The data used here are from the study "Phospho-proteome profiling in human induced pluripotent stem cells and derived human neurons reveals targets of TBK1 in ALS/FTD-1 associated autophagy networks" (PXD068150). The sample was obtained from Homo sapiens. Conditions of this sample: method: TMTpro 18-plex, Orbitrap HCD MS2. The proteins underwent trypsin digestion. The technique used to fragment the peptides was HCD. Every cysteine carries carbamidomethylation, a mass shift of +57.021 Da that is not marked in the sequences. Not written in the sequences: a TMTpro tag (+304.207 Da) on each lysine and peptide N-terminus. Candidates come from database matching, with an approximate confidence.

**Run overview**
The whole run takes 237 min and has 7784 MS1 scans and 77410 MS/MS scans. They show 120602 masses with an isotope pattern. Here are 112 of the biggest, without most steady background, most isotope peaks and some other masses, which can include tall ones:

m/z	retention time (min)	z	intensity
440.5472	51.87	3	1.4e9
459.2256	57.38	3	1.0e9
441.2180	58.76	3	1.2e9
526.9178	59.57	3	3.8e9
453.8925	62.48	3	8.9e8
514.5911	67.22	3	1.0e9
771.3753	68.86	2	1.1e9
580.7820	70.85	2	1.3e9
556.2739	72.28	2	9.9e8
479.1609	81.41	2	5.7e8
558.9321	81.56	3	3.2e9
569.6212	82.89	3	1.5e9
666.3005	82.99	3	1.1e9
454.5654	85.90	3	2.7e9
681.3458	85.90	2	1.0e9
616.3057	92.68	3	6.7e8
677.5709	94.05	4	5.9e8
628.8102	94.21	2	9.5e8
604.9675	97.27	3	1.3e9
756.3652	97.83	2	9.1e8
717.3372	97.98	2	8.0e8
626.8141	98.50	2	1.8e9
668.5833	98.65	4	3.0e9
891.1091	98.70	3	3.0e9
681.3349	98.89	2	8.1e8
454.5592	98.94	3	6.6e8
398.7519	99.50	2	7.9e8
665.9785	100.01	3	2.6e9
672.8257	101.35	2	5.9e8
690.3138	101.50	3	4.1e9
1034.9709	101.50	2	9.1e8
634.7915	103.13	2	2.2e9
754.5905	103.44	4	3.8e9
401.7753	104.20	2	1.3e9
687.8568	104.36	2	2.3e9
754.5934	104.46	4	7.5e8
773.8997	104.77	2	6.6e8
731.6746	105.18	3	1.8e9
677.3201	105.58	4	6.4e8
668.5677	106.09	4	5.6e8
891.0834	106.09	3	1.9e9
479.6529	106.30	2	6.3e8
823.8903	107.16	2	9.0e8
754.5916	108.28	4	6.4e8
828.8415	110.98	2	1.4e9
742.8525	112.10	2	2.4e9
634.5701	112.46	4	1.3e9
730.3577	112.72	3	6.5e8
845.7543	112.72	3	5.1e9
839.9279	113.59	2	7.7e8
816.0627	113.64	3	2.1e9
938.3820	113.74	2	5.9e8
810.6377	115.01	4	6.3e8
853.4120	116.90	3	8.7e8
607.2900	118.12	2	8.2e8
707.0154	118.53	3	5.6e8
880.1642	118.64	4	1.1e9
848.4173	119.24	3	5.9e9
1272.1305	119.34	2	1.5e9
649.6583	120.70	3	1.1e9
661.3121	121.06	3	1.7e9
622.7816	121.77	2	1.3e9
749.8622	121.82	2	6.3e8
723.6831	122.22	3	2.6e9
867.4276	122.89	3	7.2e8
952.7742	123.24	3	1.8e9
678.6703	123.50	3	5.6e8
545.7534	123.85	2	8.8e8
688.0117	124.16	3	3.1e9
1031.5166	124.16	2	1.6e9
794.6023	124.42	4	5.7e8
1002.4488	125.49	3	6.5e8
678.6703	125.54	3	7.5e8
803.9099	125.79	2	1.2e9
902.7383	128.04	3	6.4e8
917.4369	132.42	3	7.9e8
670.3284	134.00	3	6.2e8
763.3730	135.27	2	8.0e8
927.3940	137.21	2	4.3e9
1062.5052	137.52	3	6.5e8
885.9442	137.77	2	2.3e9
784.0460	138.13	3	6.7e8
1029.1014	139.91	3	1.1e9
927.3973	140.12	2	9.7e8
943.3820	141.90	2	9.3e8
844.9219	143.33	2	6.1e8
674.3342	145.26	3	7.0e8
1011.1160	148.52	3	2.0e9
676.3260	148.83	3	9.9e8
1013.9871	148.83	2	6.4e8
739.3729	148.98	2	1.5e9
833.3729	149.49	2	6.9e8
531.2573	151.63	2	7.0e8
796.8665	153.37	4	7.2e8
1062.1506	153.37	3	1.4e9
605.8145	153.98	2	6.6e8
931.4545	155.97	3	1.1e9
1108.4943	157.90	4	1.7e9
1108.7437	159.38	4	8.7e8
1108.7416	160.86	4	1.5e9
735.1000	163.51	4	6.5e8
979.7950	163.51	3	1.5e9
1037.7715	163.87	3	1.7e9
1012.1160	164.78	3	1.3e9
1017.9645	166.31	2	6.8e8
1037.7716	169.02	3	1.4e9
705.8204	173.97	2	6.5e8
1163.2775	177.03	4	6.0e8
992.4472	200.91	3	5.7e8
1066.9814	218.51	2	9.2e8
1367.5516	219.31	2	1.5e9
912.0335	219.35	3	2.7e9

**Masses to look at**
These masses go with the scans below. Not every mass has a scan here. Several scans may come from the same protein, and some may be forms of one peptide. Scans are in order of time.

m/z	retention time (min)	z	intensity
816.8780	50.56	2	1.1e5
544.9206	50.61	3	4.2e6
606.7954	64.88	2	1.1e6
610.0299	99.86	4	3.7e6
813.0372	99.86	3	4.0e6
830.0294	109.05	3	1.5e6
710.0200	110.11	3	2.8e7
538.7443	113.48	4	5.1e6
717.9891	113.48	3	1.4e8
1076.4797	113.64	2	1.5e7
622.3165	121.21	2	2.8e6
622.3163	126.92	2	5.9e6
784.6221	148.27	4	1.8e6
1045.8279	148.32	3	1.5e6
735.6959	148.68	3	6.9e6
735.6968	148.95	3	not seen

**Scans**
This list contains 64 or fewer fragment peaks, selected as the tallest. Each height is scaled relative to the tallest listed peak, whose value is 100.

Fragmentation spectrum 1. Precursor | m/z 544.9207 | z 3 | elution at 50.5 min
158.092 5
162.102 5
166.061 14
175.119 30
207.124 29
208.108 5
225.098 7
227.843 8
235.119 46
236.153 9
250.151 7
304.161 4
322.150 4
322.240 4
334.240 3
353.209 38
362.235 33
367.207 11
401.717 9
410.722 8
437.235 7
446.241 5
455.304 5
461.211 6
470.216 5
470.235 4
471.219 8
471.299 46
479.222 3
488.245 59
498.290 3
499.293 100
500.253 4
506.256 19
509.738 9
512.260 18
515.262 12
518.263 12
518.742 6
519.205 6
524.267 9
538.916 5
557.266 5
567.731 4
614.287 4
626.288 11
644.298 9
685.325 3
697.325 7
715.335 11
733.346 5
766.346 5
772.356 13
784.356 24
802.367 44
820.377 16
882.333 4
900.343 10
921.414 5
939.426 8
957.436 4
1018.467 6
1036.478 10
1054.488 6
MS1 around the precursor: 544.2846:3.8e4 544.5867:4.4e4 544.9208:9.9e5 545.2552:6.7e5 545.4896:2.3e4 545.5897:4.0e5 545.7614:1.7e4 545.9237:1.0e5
Match: GHPHSASS(+79.97)PSER
How sure: 95%
Fragment ions:
158.092  y(1)-NH3
175.119  y(1)
207.124  internal HP-CO
225.098  internal HS
235.119  internal HP
250.151  b(2) 2+
304.161  y(2)
322.150  internal PHS
334.240  a(1)
362.235  b(1)
367.207  b(4) 2+
401.717  b(5)-H2O 2+
410.722  b(5) 2+
437.235  b(6)-H2O 2+
446.241  b(6) 2+
470.216  y(9)-H3PO4 2+
470.235  y(4)-H2O
471.219  y(4)-NH3
471.299  a(2)
488.245  y(4)
499.293  b(2)
512.260  precursor-H3PO4 3+
518.742  y(10)-H3PO4 2+
519.205  y(9) 2+
524.267  b(8)-H3PO4 2+
538.916  precursor-H2O 3+
557.266  y(5)-H3PO4
567.731  y(10) 2+
644.298  y(6)-H3PO4
715.335  y(7)-H3PO4
802.367  y(8)-H3PO4
882.333  y(8)-H2O
900.343  y(8)
939.426  y(9)-H3PO4
1036.478  y(10)-H3PO4

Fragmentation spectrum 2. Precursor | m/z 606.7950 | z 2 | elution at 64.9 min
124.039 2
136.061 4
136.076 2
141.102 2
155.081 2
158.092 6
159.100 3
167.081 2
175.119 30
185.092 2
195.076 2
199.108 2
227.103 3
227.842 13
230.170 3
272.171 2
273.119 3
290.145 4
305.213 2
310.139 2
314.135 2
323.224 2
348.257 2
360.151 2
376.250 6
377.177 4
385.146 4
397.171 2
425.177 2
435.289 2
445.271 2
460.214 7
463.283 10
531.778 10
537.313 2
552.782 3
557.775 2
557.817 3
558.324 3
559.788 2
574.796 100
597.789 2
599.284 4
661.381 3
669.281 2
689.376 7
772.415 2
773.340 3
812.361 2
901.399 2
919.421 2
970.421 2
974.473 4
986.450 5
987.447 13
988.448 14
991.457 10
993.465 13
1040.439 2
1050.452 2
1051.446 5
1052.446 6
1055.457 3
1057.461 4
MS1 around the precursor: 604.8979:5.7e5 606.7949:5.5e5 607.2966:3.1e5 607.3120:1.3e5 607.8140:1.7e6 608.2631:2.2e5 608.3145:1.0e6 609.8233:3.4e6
Match: ASPEM(+15.99)SDR
How sure: 99%
Fragment ions:
158.092  y(1)-NH3
175.119  y(1)
273.119  y(2)-NH3
290.145  y(2)
305.213  tag ion
314.135  internal SPE
348.257  a(1)
360.151  y(3)-NH3
376.250  b(1)
377.177  y(3)
435.289  a(2)
445.271  b(2)-H2O
460.214  y(4)-CH4SO
463.283  b(2)
574.796  precursor-CH4SO 2+
597.789  precursor-H2O 2+
661.381  a(4)
689.376  b(4)
772.415  b(5)-CH4SO
773.340  y(7)-CH4SO
974.473  b(7)-CH4SO

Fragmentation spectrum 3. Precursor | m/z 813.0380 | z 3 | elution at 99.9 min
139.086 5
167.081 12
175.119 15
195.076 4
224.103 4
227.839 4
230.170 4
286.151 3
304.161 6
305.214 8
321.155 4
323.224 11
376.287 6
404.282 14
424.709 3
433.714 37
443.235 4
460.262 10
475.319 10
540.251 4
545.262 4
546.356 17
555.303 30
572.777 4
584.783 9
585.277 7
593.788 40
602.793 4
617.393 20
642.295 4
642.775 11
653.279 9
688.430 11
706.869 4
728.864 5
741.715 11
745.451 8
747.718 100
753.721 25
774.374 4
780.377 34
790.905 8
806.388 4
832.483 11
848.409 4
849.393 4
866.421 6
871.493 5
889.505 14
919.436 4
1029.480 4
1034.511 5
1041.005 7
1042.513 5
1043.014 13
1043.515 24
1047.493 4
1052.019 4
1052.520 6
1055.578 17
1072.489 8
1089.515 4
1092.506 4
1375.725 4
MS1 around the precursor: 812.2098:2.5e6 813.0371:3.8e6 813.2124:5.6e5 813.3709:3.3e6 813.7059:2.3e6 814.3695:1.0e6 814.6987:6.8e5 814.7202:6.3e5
Match: VAAAAGSGPS(+79.97)PPGS(+79.97)PGHDRER
How sure: 99%
Fragment ions:
175.119  y(1)
286.151  y(2)-H2O
304.161  y(2)
305.214  tag ion
376.287  a(1)
404.282  b(1)
424.709  y(7)-H2O 2+
433.714  y(7) 2+
443.235  y(3)-NH3
460.262  y(3)
475.319  b(2)
545.262  y(10)-H3PO4 2+
546.356  b(3)
593.788  y(11)-H3PO4 2+
617.393  b(4)
642.775  y(11) 2+
688.430  b(5)
745.451  b(6)
780.377  precursor-H3PO4 3+
832.483  b(7)
848.409  y(7)-H2O
849.393  y(7)-NH3
866.421  y(7)
871.493  b(8)-H2O
889.505  b(8)
1055.578  b(10)-H3PO4
1089.515  y(10)-H3PO4

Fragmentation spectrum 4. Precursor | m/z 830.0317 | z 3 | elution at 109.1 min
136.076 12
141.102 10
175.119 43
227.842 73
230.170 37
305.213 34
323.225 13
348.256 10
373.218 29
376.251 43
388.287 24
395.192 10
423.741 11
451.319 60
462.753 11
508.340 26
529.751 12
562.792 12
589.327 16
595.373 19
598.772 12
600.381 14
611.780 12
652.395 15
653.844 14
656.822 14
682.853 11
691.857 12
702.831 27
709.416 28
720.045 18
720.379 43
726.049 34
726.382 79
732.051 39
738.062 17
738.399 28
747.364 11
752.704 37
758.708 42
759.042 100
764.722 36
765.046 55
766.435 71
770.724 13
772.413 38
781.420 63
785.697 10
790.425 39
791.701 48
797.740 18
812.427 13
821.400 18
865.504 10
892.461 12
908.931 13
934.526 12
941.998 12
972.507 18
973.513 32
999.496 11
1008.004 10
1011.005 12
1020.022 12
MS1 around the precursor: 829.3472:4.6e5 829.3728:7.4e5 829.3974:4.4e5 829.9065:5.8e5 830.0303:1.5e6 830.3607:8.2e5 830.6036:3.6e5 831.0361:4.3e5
Match: RTNS(+79.97)TGGSSGS(+79.97)S(+79.97)VGGGSGK
How sure: 20%
Runners-up: RTNS(+79.97)TGGSS(+79.97)GSS(+79.97)VGGGSGK, probability 15%; RTNS(+79.97)TGGS(+79.97)SGSS(+79.97)VGGGSGK, probability 15%; RTNS(+79.97)TGGSS(+79.97)GS(+79.97)SVGGGSGK, probability 5%
Fragment ions for the leading candidate:
305.213  tag ion
373.218  b(4)-H3PO4 2+
423.741  b(5)-H3PO4 2+
451.319  y(1)
508.340  y(2)
529.751  b(7) 2+
595.373  y(3)
652.395  y(4)
709.416  y(5)
766.435  y(6)
865.504  y(7)
934.526  y(8)-H3PO4

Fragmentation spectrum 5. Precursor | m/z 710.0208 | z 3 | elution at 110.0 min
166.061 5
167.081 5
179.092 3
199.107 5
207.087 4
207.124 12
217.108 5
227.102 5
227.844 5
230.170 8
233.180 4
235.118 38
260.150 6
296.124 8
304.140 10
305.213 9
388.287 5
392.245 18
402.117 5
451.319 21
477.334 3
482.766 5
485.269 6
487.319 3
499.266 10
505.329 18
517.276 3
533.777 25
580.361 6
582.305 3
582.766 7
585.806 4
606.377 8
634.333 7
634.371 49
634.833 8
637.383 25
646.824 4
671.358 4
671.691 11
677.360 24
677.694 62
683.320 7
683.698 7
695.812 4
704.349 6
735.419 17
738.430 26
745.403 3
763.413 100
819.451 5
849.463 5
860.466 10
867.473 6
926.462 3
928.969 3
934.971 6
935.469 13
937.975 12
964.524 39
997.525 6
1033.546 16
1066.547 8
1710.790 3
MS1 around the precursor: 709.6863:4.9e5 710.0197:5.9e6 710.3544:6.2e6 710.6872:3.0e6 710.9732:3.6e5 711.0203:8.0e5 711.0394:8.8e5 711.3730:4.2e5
Match: SLEEPHS(+79.97)PETGEK
How sure: 99%
Fragment ions:
199.107  internal EP-CO
207.124  internal PH-CO
227.102  internal EP
235.118  internal PH
305.213  tag ion
392.245  b(1)
402.117  internal PHS(+79.97)
451.319  y(1)
477.334  a(2)
482.766  y(6) 2+
487.319  b(2)-H2O
499.266  b(6) 2+
505.329  b(2)
517.276  y(7)-H3PO4 2+
533.777  b(7)-H3PO4 2+
580.361  y(2)
582.305  b(8)-H3PO4 2+
582.766  b(7) 2+
585.806  y(8)-H3PO4 2+
606.377  a(3)
634.333  y(9)-H3PO4 2+
634.371  b(3)
634.833  y(9)-H3PO4 2+ isotope
637.383  y(3)
646.824  b(9)-H3PO4 2+
677.360  precursor-H3PO4 3+
683.320  y(9) 2+
695.812  b(9) 2+
704.349  precursor-NH3 3+
735.419  a(4)
738.430  y(4)
745.403  b(4)-H2O
763.413  b(4)
849.463  y(5)-H2O
860.466  b(5)
867.473  y(5)
964.524  y(6)
997.525  b(6)
1033.546  y(7)-H3PO4
1066.547  b(7)-H3PO4

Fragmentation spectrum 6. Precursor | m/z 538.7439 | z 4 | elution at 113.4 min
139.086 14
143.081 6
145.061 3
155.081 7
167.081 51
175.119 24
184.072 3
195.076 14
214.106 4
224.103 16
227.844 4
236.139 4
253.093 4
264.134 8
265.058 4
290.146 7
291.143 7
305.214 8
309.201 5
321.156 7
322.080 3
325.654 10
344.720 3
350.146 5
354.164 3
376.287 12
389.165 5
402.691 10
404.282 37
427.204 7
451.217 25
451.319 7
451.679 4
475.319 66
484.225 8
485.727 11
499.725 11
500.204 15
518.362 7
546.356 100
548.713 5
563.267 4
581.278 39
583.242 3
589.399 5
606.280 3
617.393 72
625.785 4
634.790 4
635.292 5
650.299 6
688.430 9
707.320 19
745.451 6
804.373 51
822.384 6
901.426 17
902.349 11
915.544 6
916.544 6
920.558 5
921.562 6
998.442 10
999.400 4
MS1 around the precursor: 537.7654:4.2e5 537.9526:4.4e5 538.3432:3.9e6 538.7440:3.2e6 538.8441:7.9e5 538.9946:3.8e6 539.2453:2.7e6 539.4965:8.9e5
Against scan 3, the neutral mass is about 285.15 Da lighter. Recurring here: that scan's b(1), b(2), b(3), b(4), b(5), b(6) and y(1). Shifted by that mass, divided by the ion's charge: that scan's y(7) to 581.278 (y(5) here), y(7) 2+ to 291.143 (y(5) 2+ here), y(11) 2+ to 500.204 (y(9) 2+ here).
Match: VAAAAGSGPS(+79.97)PPGS(+79.97)PGHDR
How sure: 95%
Fragment ions:
143.081  internal AA
145.061  internal GS
155.081  internal GP
175.119  y(1)
214.106  y(3) 2+
253.093  internal HD
265.058  internal PS(+79.97)
290.146  y(2)
291.143  y(5) 2+
305.214  tag ion
322.080  internal GPS(+79.97)
325.654  y(6)-H3PO4 2+
354.164  y(7)-H3PO4 2+
376.287  a(1)
402.691  y(8)-H3PO4 2+
404.282  b(1)
427.204  y(3)
451.217  y(9)-H3PO4 2+
451.679  y(8) 2+
475.319  b(2)
484.225  y(4)
500.204  y(9) 2+
518.362  a(3)
546.356  b(3)
563.267  y(5)-H2O
581.278  y(5)
583.242  y(11)-H3PO4 2+
589.399  a(4)
617.393  b(4)
650.299  y(6)-H3PO4
688.430  b(5)
707.320  y(7)-H3PO4
745.451  b(6)
804.373  y(8)-H3PO4
901.426  y(9)-H3PO4
902.349  y(8)
999.400  y(9)

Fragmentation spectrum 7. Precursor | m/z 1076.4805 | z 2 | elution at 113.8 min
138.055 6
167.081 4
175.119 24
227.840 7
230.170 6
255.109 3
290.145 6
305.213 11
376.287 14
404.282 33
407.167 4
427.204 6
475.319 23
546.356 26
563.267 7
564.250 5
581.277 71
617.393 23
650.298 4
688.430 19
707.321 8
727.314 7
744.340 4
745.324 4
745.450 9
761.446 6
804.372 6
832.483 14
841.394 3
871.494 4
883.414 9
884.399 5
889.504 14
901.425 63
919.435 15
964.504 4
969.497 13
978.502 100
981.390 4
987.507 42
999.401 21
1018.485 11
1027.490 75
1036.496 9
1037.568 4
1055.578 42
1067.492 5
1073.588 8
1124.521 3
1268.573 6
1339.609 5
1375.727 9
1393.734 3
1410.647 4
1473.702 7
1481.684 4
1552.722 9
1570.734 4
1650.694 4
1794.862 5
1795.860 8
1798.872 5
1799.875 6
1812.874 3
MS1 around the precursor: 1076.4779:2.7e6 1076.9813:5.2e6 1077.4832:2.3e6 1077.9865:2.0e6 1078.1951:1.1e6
Same neutral mass as scan 6, in a different charge state and at about the same time. The peaks in common include scan 6's b(4), b(5), b(6), y(1), y(2), y(3), y(5) and y(9).
Match: VAAAAGSGPS(+79.97)PPGS(+79.97)PGHDR
How sure: 99%
Fragment ions:
175.119  y(1)
290.145  y(2)
305.213  tag ion
376.287  a(1)
404.282  b(1)
407.167  internal PGHD
427.204  y(3)
475.319  b(2)
546.356  b(3)
563.267  y(5)-H2O
564.250  y(5)-NH3
581.277  y(5)
617.393  b(4)
650.298  y(6)-H3PO4
688.430  b(5)
707.321  y(7)-H3PO4
745.450  b(6)
804.372  y(8)-H3PO4
832.483  b(7)
871.494  b(8)-H2O
889.504  b(8)
901.425  y(9)-H3PO4
981.390  y(9)-H2O
999.401  y(9)
1027.490  precursor-H3PO4 2+
1055.578  b(10)-H3PO4
1473.702  b(14)-H3PO4

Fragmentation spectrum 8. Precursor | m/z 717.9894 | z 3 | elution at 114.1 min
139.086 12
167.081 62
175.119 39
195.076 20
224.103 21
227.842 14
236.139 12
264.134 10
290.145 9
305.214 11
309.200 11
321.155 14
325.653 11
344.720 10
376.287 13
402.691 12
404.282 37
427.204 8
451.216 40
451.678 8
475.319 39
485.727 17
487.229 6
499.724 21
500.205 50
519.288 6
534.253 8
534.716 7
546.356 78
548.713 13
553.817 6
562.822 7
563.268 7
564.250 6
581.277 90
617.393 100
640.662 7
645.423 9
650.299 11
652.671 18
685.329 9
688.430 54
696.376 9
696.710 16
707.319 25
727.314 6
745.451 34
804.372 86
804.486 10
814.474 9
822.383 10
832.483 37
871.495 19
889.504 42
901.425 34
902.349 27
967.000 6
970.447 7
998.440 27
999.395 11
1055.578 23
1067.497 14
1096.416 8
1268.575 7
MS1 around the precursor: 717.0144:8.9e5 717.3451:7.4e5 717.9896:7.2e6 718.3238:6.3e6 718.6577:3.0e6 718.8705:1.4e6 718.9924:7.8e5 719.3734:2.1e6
Same neutral mass as scan 7, at another charge and at about the same time. Recurring here: scan 7's b(6), b(7), b(8), y(1), y(2), y(3), y(5) and y(9).
Match: VAAAAGSGPS(+79.97)PPGS(+79.97)PGHDR
How sure: 99%
Fragment ions:
175.119  y(1)
290.145  y(2)
305.214  tag ion
325.653  y(6)-H3PO4 2+
376.287  a(1)
402.691  y(8)-H3PO4 2+
404.282  b(1)
427.204  y(3)
451.216  y(9)-H3PO4 2+
451.678  y(8) 2+
475.319  b(2)
500.205  y(9) 2+
534.716  y(10)-H3PO4 2+
546.356  b(3)
563.268  y(5)-H2O
564.250  y(5)-NH3
581.277  y(5)
617.393  b(4)
650.299  y(6)-H3PO4
685.329  precursor-H3PO4 3+
688.430  b(5)
707.319  y(7)-H3PO4
745.451  b(6)
804.372  y(8)-H3PO4
804.486  a(7)
814.474  b(7)-H2O
832.483  b(7)
871.495  b(8)-H2O
889.504  b(8)
901.425  y(9)-H3PO4
902.349  y(8)
999.395  y(9)
1055.578  b(10)-H3PO4

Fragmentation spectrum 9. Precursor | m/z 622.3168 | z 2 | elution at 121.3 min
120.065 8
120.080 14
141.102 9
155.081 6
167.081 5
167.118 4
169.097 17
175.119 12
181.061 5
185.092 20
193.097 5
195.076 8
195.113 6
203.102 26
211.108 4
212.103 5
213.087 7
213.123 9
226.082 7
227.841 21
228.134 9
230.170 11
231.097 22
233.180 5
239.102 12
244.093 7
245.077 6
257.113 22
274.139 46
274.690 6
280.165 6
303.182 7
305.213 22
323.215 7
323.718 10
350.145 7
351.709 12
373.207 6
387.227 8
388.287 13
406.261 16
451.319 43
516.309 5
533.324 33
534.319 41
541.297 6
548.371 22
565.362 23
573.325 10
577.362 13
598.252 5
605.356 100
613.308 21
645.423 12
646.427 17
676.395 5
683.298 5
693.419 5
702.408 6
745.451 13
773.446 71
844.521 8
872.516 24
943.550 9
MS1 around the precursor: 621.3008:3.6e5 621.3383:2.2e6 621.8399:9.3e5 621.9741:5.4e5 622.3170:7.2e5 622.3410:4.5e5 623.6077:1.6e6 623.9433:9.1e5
Match: TQAPAVAT(+79.97)T
How sure: 85%
Runners-up: TQAPAVATT(+79.97), probability 10%
Fragment ions for the leading candidate:
120.065  y(1)
141.102  internal AP-CO
169.097  internal AP
203.102  y(2)-H3PO4
274.139  y(3)-H3PO4
305.213  tag ion
373.207  y(4)-H3PO4
406.261  b(1)
516.309  b(2)-H2O
534.319  b(2)
541.297  y(6)-H3PO4
573.325  precursor-H3PO4 2+
577.362  a(3)
605.356  b(3)
613.308  precursor-H2O 2+
702.408  b(4)
745.451  a(5)
773.446  b(5)
844.521  a(6)
872.516  b(6)
943.550  b(7)

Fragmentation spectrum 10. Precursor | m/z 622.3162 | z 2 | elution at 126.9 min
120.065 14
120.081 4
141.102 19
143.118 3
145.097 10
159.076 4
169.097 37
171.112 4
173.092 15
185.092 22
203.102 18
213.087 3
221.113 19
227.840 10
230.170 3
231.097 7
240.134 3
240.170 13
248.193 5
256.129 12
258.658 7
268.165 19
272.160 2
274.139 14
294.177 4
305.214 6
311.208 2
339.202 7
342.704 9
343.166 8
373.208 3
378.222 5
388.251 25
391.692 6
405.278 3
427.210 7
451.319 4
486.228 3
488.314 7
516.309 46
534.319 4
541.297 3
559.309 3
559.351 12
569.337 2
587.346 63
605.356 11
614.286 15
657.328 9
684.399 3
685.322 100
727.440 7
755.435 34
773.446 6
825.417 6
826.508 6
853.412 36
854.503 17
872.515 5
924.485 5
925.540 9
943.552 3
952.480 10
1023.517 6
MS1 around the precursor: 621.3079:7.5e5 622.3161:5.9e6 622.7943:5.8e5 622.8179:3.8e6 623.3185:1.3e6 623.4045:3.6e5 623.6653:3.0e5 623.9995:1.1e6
Match: T(+79.97)QAPAVATT
How sure: 99%
Fragment ions:
120.065  y(1)
141.102  internal AP-CO
143.118  internal AV-CO
145.097  internal AT-CO
169.097  internal AP
171.112  internal AV
173.092  internal AT
203.102  y(2)-H2O
221.113  y(2)
240.134  internal APA
268.165  internal PAV
272.160  internal VAT
274.139  y(3)-H2O
305.214  tag ion
339.202  internal APAV
373.208  y(4)-H2O
486.228  b(1)
516.309  b(2)-H3PO4
541.297  y(6)-H2O
559.309  y(6)
587.346  b(3)-H3PO4
614.286  b(2)
657.328  a(3)
684.399  b(4)-H3PO4
685.322  b(3)
755.435  b(5)-H3PO4
825.417  a(5)
853.412  b(5)
854.503  b(6)-H3PO4
924.485  a(6)
925.540  b(7)-H3PO4
952.480  b(6)
1023.517  b(7)

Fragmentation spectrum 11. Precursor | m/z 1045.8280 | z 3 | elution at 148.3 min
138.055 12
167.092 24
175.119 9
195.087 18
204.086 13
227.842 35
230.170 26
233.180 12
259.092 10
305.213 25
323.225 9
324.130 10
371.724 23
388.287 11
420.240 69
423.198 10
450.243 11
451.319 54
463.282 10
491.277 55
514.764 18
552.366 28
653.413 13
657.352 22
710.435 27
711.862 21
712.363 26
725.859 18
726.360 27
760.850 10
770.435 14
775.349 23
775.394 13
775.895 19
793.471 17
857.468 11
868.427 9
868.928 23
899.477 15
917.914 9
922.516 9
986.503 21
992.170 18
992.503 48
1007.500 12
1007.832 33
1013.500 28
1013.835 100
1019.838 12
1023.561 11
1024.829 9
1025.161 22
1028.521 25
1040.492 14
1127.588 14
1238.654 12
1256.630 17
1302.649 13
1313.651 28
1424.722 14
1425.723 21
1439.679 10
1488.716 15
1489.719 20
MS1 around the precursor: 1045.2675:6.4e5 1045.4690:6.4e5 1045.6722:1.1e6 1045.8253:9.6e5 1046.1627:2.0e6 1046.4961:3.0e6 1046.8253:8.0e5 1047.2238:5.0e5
Match: DAPS(+79.97)LEEVEGHVADGSATEM(+15.99)GTTK
How sure: 99%
Fragment ions:
305.213  tag ion
324.130  internal EGH
420.240  b(1)
423.198  internal VEGH
451.319  y(1)
463.282  a(2)
491.277  b(2)
552.366  y(2)
653.413  y(3)
657.352  b(4)-H3PO4
710.435  y(4)
725.859  b(11)-H3PO4 2+
726.360  b(11)-H3PO4 2+ isotope
770.435  b(5)-H3PO4
775.394  b(12)-H3PO4 2+
775.895  b(12)-H3PO4 2+ isotope
793.471  y(5)-CH4SO
857.468  y(5)
899.477  b(6)-H3PO4
922.516  y(6)-CH4SO
1023.561  y(7)-CH4SO
1028.521  b(7)-H3PO4
1127.588  b(8)-H3PO4
1238.654  y(10)-CH4SO
1256.630  b(9)-H3PO4
1302.649  y(10)
1313.651  b(10)-H3PO4
1424.722  y(12)-CH4SO
1425.723  y(12)-CH4SO isotope
1488.716  y(12)
1489.719  y(12) isotope

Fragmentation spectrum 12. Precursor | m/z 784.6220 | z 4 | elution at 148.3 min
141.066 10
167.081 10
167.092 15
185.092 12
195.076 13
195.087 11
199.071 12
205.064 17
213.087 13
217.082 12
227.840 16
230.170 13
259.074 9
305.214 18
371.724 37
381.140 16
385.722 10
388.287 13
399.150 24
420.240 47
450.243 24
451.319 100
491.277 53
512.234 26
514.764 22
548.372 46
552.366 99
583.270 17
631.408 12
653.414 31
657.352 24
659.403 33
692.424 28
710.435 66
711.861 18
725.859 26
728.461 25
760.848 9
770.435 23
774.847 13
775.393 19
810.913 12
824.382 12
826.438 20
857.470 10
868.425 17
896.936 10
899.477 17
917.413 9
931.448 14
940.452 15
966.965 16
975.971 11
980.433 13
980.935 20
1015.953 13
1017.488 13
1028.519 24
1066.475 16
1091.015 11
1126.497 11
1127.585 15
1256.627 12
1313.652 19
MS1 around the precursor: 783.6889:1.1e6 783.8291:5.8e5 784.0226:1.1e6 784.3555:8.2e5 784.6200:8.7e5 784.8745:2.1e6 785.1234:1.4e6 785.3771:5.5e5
The same neutral mass as scan 11, in a different charge state and at about the same time. Recurring here: scan 11's b(1), b(2), y(1), y(2), y(3), y(4) and y(5).
Match: DAPS(+79.97)LEEVEGHVADGSATEM(+15.99)GTTK
How sure: 99%
Fragment ions:
167.092  internal GH-CO
195.087  internal GH
205.064  internal M(+15.99)G
305.214  tag ion
420.240  b(1)
451.319  y(1)
491.277  b(2)
552.366  y(2)
653.414  y(3)
657.352  b(4)-H3PO4
692.424  y(4)-H2O
710.435  y(4)
725.859  b(11)-H3PO4 2+
770.435  b(5)-H3PO4
774.847  b(11) 2+
775.393  b(12)-H3PO4 2+
810.913  b(13)-H3PO4 2+
824.382  b(12) 2+
857.470  y(5)
896.936  b(15)-H3PO4 2+
899.477  b(6)-H3PO4
917.413  b(14) 2+
940.452  b(16)-H3PO4 2+
975.971  b(17)-H3PO4 2+
980.433  b(16)-H2O 2+
980.935  b(16)-H2O 2+ isotope
1015.953  b(17)-H2O 2+
1028.519  b(7)-H3PO4
1066.475  b(18)-H2O 2+
1091.015  b(19)-H3PO4 2+
1126.497  b(7)
1127.585  b(8)-H3PO4
1256.627  b(9)-H3PO4
1313.652  b(10)-H3PO4

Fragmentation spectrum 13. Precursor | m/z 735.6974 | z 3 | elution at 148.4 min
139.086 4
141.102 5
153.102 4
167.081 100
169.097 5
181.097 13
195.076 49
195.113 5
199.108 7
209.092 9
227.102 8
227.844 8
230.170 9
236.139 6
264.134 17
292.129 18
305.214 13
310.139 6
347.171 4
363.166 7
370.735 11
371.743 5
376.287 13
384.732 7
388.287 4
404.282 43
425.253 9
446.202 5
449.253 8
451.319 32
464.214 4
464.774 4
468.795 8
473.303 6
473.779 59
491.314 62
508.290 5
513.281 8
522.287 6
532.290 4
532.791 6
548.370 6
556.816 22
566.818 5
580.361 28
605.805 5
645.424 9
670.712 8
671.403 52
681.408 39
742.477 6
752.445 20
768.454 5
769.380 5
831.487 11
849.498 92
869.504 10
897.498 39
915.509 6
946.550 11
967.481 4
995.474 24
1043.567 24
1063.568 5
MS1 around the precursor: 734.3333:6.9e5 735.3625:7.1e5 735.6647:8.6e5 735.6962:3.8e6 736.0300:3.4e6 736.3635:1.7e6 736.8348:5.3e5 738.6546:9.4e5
Match: VSPT(+79.97)PEPS(+79.97)PPATEK
How sure: 98%
Fragment ions:
141.102  internal PA-CO
169.097  internal PA
195.113  internal PP
199.108  internal PE-CO
209.092  internal PE-H2O
227.102  internal PE
305.214  tag ion
376.287  a(1)
404.282  b(1)
425.253  y(5) 2+
451.319  y(1)
464.774  y(6)-H2O 2+
473.303  b(2)-H2O
473.779  y(6) 2+
491.314  b(2)
508.290  y(7)-H3PO4 2+
556.816  y(8)-H3PO4 2+
580.361  y(2)
605.805  y(8) 2+
671.403  b(4)-H3PO4
681.408  y(3)
752.445  y(4)
768.454  b(5)-H3PO4
769.380  b(4)
831.487  y(5)-H2O
849.498  y(5)
897.498  b(6)-H3PO4
946.550  y(6)
967.481  a(6)
995.474  b(6)

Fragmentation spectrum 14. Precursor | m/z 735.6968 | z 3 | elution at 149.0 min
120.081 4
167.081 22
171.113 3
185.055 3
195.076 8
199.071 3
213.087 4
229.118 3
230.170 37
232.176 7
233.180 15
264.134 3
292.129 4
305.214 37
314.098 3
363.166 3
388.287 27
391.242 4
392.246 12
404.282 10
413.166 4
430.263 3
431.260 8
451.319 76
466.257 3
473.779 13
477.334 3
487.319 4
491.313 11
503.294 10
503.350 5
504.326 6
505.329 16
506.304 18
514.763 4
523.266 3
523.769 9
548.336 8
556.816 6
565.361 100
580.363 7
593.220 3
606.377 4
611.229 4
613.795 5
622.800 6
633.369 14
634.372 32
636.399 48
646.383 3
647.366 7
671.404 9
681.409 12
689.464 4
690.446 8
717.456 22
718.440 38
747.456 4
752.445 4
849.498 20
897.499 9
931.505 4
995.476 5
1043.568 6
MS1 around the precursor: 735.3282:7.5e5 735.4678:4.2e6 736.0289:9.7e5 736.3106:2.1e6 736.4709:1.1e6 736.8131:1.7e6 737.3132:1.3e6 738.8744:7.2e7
The same precursor as scan 13. Recurring here: that scan's b(2), b(6), y(1), y(2), y(3), y(4), y(5) and y(6) 2+.
Match: VSPT(+79.97)PEPS(+79.97)PPATEK
How sure: 98%
Fragment ions:
305.214  tag ion
404.282  b(1)
451.319  y(1)
473.779  y(6) 2+
491.313  b(2)
556.816  y(8)-H3PO4 2+
580.363  y(2)
671.404  b(4)-H3PO4
681.409  y(3)
752.445  y(4)
849.498  y(5)
897.499  b(6)-H3PO4
995.476  b(6)

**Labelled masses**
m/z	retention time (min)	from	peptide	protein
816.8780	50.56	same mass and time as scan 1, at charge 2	GHPHSASS(+79.97)PSER	NCAPH
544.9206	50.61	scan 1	GHPHSASS(+79.97)PSER	NCAPH
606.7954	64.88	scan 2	ASPEM(+15.99)SDR	ERC1
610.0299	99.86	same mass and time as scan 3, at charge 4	VAAAAGSGPS(+79.97)PPGS(+79.97)PGHDRER	PI4K2A
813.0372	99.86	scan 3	VAAAAGSGPS(+79.97)PPGS(+79.97)PGHDRER	PI4K2A
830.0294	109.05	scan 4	RTNS(+79.97)TGGSSGS(+79.97)S(+79.97)VGGGSGK (only a guess)	ERC1, if the peptide is right
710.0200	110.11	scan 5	SLEEPHS(+79.97)PETGEK	AMER1
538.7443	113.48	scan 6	VAAAAGSGPS(+79.97)PPGS(+79.97)PGHDR	PI4K2A
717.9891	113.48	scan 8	VAAAAGSGPS(+79.97)PPGS(+79.97)PGHDR	PI4K2A
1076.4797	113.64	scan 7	VAAAAGSGPS(+79.97)PPGS(+79.97)PGHDR	PI4K2A
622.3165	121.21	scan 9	TQAPAVAT(+79.97)T (site uncertain)	RPS2
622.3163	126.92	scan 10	T(+79.97)QAPAVATT	RPS2
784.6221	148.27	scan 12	DAPS(+79.97)LEEVEGHVADGSATEM(+15.99)GTTK	NCAPH
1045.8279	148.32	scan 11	DAPS(+79.97)LEEVEGHVADGSATEM(+15.99)GTTK	NCAPH
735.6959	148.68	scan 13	VSPT(+79.97)PEPS(+79.97)PPATEK	AMER1
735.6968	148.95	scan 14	VSPT(+79.97)PEPS(+79.97)PPATEK	AMER1

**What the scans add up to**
- Scans 1, 11 and 12: 2 peptides of Condensin complex subunit 2 (NCAPH, Q15003). These scans cover residues 21-32 and 186-209 of its 741 residues.
- Scans 3, 6, 7 and 8: 2 peptides of Phosphatidylinositol 4-kinase type 2-alpha (PI4K2A, Q9BTU6). These scans cover residues 38-58 of its 479 residues.
- Scans 5, 13 and 14: 2 peptides of APC membrane recruitment protein 1 (AMER1, Q5JTC6). These scans cover residues 239-252 and 280-292 of its 1135 residues.